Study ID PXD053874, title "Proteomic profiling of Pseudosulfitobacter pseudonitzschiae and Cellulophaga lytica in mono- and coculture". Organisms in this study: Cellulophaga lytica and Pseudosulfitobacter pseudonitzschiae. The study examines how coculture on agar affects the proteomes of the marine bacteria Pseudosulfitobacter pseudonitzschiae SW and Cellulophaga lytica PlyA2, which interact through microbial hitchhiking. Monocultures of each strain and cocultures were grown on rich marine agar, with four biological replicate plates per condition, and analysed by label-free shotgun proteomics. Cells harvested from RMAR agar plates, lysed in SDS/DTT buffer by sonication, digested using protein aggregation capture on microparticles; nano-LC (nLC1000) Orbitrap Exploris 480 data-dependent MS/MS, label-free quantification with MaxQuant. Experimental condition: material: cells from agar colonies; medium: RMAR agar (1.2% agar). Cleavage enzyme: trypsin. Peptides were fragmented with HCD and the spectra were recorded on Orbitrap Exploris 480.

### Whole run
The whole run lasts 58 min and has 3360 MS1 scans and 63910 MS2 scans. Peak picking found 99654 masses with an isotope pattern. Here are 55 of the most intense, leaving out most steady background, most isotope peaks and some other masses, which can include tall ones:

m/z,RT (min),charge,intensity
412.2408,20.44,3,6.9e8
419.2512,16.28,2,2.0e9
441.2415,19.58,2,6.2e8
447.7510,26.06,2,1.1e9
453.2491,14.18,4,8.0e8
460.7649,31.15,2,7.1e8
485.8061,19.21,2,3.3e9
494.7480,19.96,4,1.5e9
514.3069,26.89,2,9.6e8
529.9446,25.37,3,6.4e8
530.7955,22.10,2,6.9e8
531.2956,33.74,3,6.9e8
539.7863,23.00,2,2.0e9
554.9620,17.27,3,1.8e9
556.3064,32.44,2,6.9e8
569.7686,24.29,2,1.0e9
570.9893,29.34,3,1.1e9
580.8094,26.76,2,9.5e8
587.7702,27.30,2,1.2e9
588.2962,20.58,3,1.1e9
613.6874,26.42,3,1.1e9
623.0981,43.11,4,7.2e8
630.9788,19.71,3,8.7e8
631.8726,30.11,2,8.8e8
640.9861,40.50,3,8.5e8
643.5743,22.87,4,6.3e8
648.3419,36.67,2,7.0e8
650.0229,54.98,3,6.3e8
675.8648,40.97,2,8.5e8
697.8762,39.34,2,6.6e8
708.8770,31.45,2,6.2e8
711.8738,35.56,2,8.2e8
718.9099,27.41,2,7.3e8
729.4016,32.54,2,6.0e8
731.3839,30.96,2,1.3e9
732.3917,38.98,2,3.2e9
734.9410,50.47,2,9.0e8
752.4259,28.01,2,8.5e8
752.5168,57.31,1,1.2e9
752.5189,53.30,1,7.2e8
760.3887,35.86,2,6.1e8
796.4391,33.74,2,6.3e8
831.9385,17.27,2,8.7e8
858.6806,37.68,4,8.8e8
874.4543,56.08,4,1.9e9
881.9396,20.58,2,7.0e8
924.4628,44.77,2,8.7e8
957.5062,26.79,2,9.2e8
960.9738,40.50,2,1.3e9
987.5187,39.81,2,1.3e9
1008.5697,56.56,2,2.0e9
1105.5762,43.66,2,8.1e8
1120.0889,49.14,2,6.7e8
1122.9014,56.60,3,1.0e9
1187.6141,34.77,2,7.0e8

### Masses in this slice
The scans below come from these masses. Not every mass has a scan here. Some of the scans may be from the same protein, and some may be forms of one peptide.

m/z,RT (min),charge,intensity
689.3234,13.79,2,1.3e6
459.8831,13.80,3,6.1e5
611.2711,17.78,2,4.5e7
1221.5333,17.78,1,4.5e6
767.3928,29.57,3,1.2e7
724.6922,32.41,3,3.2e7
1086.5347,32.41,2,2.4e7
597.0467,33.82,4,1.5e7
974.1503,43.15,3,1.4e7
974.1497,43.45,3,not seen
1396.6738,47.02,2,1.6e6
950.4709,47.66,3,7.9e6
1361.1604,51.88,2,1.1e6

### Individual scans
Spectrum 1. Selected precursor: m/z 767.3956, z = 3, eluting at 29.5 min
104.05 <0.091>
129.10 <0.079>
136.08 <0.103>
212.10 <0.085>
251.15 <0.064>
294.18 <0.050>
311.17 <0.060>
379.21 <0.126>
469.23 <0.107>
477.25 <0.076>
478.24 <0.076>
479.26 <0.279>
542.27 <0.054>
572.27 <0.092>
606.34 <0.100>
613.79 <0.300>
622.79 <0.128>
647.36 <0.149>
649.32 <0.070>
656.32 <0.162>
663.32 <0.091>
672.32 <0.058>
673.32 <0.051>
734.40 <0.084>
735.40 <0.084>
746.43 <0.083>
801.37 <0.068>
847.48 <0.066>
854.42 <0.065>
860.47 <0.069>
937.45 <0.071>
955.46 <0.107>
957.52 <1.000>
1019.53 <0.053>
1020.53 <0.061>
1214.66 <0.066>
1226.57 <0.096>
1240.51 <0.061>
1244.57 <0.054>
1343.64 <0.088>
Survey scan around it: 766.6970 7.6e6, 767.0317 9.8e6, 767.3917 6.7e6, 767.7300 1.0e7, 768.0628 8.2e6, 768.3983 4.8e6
Interpretation: KHGAFDPTTMGTVPNVGLMAQK (0.90)
Annotated peaks:
imm(M)	104.05
y1-H2O	129.10
internal PN	212.10
internal VPN	311.17
b9-H2O^2	469.23
y4	477.25
b9^2	478.24
y9^2	479.26
b11^2	572.27
b12-H2O^2	613.79
b12^2	622.79
y6	647.36
b6	656.32
b13-H2O^2	663.32
b13^2	672.32
y7	746.43
b8	854.42
y8	860.47
b9-H2O	937.45
b9	955.46
y9	957.52
y12	1214.66
b12-H2O	1226.57
b12	1244.57
b13	1343.64

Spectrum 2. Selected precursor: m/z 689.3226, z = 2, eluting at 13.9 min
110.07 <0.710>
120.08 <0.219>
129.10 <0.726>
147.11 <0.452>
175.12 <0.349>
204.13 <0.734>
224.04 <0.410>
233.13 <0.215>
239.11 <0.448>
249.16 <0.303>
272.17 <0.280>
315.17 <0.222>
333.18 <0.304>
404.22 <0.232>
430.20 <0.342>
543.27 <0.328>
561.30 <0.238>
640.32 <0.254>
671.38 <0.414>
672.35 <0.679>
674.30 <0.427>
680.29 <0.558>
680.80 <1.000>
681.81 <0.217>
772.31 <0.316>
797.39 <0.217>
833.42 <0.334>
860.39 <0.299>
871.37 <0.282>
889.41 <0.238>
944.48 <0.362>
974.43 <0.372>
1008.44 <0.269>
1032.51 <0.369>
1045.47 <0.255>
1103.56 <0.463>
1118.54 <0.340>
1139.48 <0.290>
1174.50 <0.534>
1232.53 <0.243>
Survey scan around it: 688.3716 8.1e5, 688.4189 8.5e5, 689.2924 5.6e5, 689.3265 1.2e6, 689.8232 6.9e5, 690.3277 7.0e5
Interpretation: RNSGQMWNAEGK (0.99)
Annotated peaks:
y1-H2O	129.10
y1	147.11
y2	204.13
y3-H2O	315.17
y3	333.18
y4	404.22
b5	543.27
b6	674.30
prec-NH3^2	680.80
b7	860.39
b8	974.43
b9	1045.47
b10	1174.50

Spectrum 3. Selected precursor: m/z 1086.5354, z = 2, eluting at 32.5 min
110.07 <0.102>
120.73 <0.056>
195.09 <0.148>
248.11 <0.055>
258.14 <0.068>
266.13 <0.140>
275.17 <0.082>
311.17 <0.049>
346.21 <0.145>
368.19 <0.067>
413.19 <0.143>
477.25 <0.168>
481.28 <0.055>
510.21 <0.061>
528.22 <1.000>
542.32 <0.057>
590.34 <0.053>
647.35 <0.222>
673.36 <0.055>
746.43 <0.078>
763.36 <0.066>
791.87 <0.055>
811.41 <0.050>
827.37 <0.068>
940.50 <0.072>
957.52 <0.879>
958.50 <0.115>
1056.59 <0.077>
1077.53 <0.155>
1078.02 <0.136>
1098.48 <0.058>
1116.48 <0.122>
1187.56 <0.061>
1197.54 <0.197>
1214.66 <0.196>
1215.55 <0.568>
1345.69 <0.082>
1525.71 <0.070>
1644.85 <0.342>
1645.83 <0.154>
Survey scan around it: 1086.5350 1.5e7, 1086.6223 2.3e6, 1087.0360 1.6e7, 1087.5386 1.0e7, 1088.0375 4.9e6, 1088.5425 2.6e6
Relative to scan 1, the neutral mass is about 128.11 Da lighter. Shared peaks include that scan's y4, y6, y7, y9 and y12. Shifted by that mass: scan 1's b9 to 827.37 (b8 here), b12 to 1116.48 (b11 here), b13 to 1215.55 (b12 here).
Interpretation: HGAFDPTTMGTVPNVGLMAQK (0.99)
Annotated peaks:
imm(H)	110.07
b2	195.09
b3-H2O	248.11
y2-NH3	258.14
b3	266.13
y2	275.17
internal VPN	311.17
y3	346.21
internal PNVG	368.19
b4	413.19
y4	477.25
internal PNVGL	481.28
b5-H2O	510.21
b5	528.22
y5	590.34
y6	647.35
y7	746.43
b15^2	763.36
b16^2	791.87
b8	827.37
y9-NH3	940.50
y9	957.52
y10	1056.59
prec-H2O^2	1077.53
prec-NH3^2	1078.02
b11-H2O	1098.48
b11	1116.48
a12	1187.56
b12-H2O	1197.54
y12	1214.66
b12	1215.55
y13	1345.69
b15	1525.71
y16	1644.85

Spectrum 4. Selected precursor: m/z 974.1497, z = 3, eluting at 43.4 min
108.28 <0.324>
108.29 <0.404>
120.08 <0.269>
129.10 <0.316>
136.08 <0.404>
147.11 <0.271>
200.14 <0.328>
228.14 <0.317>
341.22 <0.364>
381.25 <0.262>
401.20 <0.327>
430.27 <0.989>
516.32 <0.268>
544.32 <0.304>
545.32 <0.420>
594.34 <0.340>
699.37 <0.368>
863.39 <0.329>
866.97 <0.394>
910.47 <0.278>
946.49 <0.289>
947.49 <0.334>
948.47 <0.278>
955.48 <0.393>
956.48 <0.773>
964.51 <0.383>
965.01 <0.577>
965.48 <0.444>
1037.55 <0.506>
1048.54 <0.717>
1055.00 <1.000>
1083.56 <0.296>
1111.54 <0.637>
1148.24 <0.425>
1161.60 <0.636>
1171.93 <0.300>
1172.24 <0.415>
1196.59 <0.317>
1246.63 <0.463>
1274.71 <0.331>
Interpretation: AQDTLAVIPDSSYAEIYSATIDFC[+71.0371]KK (0.60); or another sequence or form (0.40)
Annotated peaks:
imm(F)	120.08
y1-H2O	129.10
imm(Y)	136.08
y1	147.11
internal AVIP	381.25
internal DTLA	401.20
b7	699.37
y18^2	1055.00
y9	1083.56
y19^2	1111.54
y21^2	1196.59
y10	1246.63

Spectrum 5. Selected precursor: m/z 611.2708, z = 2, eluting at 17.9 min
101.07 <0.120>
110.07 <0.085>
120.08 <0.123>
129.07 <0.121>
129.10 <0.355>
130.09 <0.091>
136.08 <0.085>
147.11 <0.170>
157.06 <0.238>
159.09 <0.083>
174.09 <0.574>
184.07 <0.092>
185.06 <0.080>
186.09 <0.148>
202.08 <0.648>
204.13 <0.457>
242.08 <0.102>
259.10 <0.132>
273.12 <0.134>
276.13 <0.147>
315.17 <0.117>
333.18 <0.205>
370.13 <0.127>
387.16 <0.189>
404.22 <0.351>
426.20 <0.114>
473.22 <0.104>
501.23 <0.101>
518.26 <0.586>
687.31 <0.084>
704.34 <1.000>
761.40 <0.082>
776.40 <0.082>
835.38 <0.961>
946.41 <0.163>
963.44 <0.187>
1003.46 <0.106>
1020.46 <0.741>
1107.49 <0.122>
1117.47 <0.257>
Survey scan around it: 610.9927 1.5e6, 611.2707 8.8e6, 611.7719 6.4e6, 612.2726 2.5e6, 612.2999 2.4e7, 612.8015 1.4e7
Relative to scan 2, this peptide measures about 156.10 Da lighter. The peaks in common include that scan's y1, y2, y3 and y4. Moved by the same mass: scan 2's b5 to 387.16 (b4 here).
Interpretation: NSGQMWNAEGK (0.99)
Annotated peaks:
imm(Q)	101.07
y1-H2O	129.10
y1-NH3	130.09
y1	147.11
imm(W)	159.09
a2	174.09
b2-H2O	184.07
b2-NH3	185.06
internal GQ	186.09
b2	202.08
y2	204.13
b3-NH3	242.08
b3	259.10
internal SGQ	273.12
y3-H2O	315.17
y3	333.18
b4-NH3	370.13
b4	387.16
y4	404.22
y8-H2O^2	473.22
y5-NH3	501.23
y5	518.26
y6-NH3	687.31
y6	704.34
y7	835.38
y8-NH3	946.41
y8	963.44
y9	1020.46
y10	1107.49

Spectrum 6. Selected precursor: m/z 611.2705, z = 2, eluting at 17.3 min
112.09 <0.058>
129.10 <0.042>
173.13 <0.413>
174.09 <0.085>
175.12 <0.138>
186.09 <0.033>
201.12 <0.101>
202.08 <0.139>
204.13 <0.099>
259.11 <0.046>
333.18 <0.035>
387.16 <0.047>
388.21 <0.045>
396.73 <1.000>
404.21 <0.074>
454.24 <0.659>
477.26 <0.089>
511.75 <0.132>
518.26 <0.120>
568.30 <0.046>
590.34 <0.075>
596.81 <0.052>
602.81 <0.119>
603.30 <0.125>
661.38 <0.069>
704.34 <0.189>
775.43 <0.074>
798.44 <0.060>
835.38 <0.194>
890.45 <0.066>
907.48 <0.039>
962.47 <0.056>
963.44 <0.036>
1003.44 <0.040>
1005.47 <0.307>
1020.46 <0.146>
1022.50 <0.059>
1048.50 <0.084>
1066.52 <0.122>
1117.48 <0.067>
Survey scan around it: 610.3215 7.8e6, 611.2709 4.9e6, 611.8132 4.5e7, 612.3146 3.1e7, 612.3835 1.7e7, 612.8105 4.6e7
Same precursor as scan 5. Shared peaks include scan 5's y2, y3, y4, y5, y6, y7, y8 and y9.
Interpretation: NSGQMWNAEGK (0.99)
Annotated peaks:
y1-H2O	129.10
a2	174.09
b2	202.08
y2	204.13
b3	259.11
y3	333.18
b4	387.16
y4	404.21
y5	518.26
y6	704.34
y7	835.38
y8	963.44
y9-NH3	1003.44
y9	1020.46

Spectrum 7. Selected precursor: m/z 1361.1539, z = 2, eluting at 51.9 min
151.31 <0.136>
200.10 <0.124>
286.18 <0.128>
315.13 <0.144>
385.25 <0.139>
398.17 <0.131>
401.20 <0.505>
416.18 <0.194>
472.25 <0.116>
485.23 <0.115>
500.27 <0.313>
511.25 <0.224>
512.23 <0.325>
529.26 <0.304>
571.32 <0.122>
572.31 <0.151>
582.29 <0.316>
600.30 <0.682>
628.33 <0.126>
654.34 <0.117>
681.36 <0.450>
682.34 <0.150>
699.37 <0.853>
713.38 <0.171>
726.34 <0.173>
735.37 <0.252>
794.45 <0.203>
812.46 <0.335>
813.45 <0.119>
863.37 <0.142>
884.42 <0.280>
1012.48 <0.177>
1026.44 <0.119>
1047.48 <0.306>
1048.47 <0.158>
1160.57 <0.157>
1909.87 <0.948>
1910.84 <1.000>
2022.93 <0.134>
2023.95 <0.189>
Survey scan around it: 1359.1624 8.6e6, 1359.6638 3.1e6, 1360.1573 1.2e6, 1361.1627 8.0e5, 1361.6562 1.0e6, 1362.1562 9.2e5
Interpretation: AQDTLAVIPDSSYAEIYSATIDFCK (0.90)
Annotated peaks:
b2	200.10
internal TLA	286.18
b3	315.13
internal TLAV	385.25
b4-H2O	398.17
internal DTLA	401.20
b4	416.18
b5-H2O	511.25
b5	529.26
b6-H2O	582.29
b6	600.30
b7-H2O	681.36
b7-NH3	682.34
b7	699.37
y6	726.34
b8-H2O	794.45
b8	812.46
y8	884.42
y9	1047.48
y10	1160.57
y17	1909.87
y18	2022.93

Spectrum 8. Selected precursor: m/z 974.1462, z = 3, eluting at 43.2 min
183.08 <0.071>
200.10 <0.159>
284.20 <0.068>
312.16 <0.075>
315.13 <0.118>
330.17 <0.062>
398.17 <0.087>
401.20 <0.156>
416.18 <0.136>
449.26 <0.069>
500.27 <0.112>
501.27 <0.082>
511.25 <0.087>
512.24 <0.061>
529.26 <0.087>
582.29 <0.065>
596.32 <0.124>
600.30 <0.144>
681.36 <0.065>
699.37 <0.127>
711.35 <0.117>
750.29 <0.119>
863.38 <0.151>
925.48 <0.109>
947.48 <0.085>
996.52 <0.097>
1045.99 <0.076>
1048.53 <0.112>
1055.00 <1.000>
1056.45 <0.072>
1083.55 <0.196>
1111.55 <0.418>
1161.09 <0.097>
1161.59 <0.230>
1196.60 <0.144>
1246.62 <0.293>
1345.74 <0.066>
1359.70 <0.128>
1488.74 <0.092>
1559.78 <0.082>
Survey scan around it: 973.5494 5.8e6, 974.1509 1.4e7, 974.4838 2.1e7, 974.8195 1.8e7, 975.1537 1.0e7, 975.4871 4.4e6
Relative to scan 7, the neutral mass is about 199.12 Da heavier. Shared peaks include scan 7's b2, b3, b4, b5, b6 and b7. Moved by the same mass: that scan's y6 to 925.48 (y7 here), y8 to 1083.55 (y9 here), y9 to 1246.62 (y10 here), y10 to 1359.70 (y11 here).
Interpretation: AQDTLAVIPDSSYAEIYSATIDFC[+71.0371]KK (0.90)
Annotated peaks:
b2-NH3	183.08
b2	200.10
internal LAV	284.20
internal DTL-H2O	312.16
b3	315.13
internal DTL	330.17
b4-H2O	398.17
internal DTLA	401.20
b4	416.18
y3	449.26
a5	501.27
b5-H2O	511.25
b5-NH3	512.24
b5	529.26
b6-H2O	582.29
y4	596.32
b6	600.30
b7-H2O	681.36
b7	699.37
y5	711.35
y7	925.48
y8	996.52
y18-H2O^2	1045.99
y18^2	1055.00
y9	1083.55
y21^2	1196.60
y10	1246.62
y11	1359.70
y12	1488.74
y13	1559.78

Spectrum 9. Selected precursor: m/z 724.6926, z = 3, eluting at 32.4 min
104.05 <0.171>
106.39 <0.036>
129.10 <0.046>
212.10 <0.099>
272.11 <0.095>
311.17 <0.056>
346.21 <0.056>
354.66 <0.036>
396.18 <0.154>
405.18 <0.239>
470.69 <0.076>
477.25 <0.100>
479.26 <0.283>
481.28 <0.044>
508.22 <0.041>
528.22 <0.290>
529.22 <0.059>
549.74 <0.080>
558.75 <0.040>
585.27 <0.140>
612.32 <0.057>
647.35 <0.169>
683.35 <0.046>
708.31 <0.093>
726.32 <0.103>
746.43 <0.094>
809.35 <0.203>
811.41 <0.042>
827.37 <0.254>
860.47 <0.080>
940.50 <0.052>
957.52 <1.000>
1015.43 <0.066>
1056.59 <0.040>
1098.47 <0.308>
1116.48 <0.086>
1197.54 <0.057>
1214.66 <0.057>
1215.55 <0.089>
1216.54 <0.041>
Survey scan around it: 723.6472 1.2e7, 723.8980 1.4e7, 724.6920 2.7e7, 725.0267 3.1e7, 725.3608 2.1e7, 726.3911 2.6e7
Same neutral mass as scan 3, in a different charge state and at about the same time. Shared peaks include scan 3's b12, y3, y4, y6, y7, y9, y10 and y12.
Interpretation: HGAFDPTTMGTVPNVGLMAQK (0.99)
Annotated peaks:
imm(M)	104.05
y1-H2O	129.10
internal PN	212.10
internal VPN	311.17
y3	346.21
b7-H2O^2	354.66
b8-H2O^2	405.18
y4	477.25
y9^2	479.26
internal PNVGL	481.28
b10^2	508.22
b5	528.22
b11-H2O^2	549.74
b11^2	558.75
internal PNVGLM	612.32
y6	647.35
b7-H2O	708.31
b7	726.32
y7	746.43
b8-H2O	809.35
b8	827.37
y8	860.47
y9	957.52
b10	1015.43
y10	1056.59
b11-H2O	1098.47
b11	1116.48
b12-H2O	1197.54
y12	1214.66
b12	1215.55

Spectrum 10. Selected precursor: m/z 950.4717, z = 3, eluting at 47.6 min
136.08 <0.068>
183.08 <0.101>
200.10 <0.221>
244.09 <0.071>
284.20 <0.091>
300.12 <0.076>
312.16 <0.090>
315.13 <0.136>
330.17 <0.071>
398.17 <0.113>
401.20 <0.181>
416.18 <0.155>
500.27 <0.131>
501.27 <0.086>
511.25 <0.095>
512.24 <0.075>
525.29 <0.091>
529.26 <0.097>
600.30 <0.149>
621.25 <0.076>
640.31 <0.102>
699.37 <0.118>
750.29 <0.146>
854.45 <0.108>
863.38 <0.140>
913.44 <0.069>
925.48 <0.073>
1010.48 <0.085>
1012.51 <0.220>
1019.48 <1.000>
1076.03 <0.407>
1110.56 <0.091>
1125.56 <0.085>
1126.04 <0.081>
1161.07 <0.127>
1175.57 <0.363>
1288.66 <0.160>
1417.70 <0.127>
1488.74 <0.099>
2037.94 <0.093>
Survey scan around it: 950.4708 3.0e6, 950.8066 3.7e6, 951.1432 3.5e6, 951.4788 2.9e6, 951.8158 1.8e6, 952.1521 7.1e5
Compared with scan 8, the neutral mass is about 71.02 Da lighter. The peaks in common include that scan's b2, b3, b4, b5, b6 and b7. Shifted by that mass: scan 8's y7 to 854.45, y8 to 925.48, y9 to 1012.51, y10 to 1175.57, y11 to 1288.66.
Interpretation: AQDTLAVIPDSSYAEIYSATIDFCKK (0.90)
Annotated peaks:
imm(Y)	136.08
b2-NH3	183.08
b2	200.10
internal QD	244.09
internal LAV	284.20
internal PDS	300.12
internal DTL-H2O	312.16
b3	315.13
internal DTL	330.17
b4-H2O	398.17
internal DTLA	401.20
b4	416.18
a5	501.27
b5-H2O	511.25
b5-NH3	512.24
y4	525.29
b5	529.26
b6	600.30
internal PDSSYA	621.25
y5	640.31
b7	699.37
y7	854.45
y16^2	913.44
y8	925.48
y18-H2O^2	1010.48
y9	1012.51
y18^2	1019.48
y19^2	1076.03
y20^2	1125.56
y21^2	1161.07
y10	1175.57
y11	1288.66
y12	1417.70
y13	1488.74
y18	2037.94

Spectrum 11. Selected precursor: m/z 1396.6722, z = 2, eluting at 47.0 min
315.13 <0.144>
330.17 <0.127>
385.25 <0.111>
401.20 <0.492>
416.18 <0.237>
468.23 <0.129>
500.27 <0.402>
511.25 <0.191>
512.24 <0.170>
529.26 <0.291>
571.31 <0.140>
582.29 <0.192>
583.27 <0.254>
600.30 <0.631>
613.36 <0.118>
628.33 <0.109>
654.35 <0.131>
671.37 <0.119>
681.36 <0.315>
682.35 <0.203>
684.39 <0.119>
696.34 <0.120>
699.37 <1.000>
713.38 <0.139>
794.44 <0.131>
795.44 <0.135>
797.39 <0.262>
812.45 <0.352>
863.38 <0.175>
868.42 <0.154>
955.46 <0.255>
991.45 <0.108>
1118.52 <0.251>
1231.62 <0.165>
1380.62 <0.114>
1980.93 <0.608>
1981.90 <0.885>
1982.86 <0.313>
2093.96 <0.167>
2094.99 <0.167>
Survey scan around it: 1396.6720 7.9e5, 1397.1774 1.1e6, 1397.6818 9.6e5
Compared with scan 7, the neutral mass is about 71.04 Da heavier. Shared peaks include that scan's b3, b4, b5, b6, b7 and b8. Moved by the same mass: scan 7's y6 to 797.39, y8 to 955.46, y9 to 1118.52, y10 to 1231.62, y18 to 2093.96.
Interpretation: AQDTLAVIPDSSYAEIYSATIDFC[+71.0371]K (0.85); or another sequence or form (0.15)
Annotated peaks:
b3	315.13
internal DTL	330.17
internal TLAV	385.25
internal DTLA	401.20
b4	416.18
y3	468.23
b5-H2O	511.25
b5-NH3	512.24
b5	529.26
b6-H2O	582.29
b6-NH3	583.27
b6	600.30
b7-H2O	681.36
b7-NH3	682.35
y5	696.34
b7	699.37
b8-H2O	794.44
b8-H2O iso1	795.44
y6	797.39
b8	812.45
y7	868.42
y8	955.46
y9	1118.52
y10	1231.62
y18	2093.96

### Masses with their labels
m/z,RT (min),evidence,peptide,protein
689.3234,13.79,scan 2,RNSGQMWNAEGK,Isocitrate dehydrogenase [NADP] (F0RFA8)
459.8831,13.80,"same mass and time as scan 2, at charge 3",RNSGQMWNAEGK,Isocitrate dehydrogenase [NADP] (F0RFA8)
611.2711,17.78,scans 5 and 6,NSGQMWNAEGK,Isocitrate dehydrogenase [NADP] (F0RFA8)
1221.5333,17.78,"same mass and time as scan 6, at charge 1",NSGQMWNAEGK,Isocitrate dehydrogenase [NADP] (F0RFA8)
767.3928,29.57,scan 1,KHGAFDPTTMGTVPNVGLMAQK,Isocitrate dehydrogenase [NADP] (F0RFA8)
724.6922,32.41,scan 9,HGAFDPTTMGTVPNVGLMAQK,Isocitrate dehydrogenase [NADP] (F0RFA8)
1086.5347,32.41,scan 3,HGAFDPTTMGTVPNVGLMAQK,Isocitrate dehydrogenase [NADP] (F0RFA8)
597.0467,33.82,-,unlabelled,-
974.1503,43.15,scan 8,AQDTLAVIPDSSYAEIYSATIDFC[+71.0371]KK,Isocitrate dehydrogenase [NADP] (F0RFA8)
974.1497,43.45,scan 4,AQDTLAVIPDSSYAEIYSATIDFC[+71.0371]KK (uncertain),"Isocitrate dehydrogenase [NADP] (F0RFA8), if the peptide is right"
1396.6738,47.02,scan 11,AQDTLAVIPDSSYAEIYSATIDFC[+71.0371]K,Isocitrate dehydrogenase [NADP] (F0RFA8)
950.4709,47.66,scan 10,AQDTLAVIPDSSYAEIYSATIDFCKK,Isocitrate dehydrogenase [NADP] (F0RFA8)
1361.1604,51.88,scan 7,AQDTLAVIPDSSYAEIYSATIDFCK,Isocitrate dehydrogenase [NADP] (F0RFA8)

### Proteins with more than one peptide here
- Scans 1, 2, 3, 5, 6, 7, 8, 9, 10 and 11: 6 peptides of Isocitrate dehydrogenase [NADP] (Celly_0015, F0RFA8). These scans cover residues 354-412 of its 736 residues. Scan 4 may belong here too.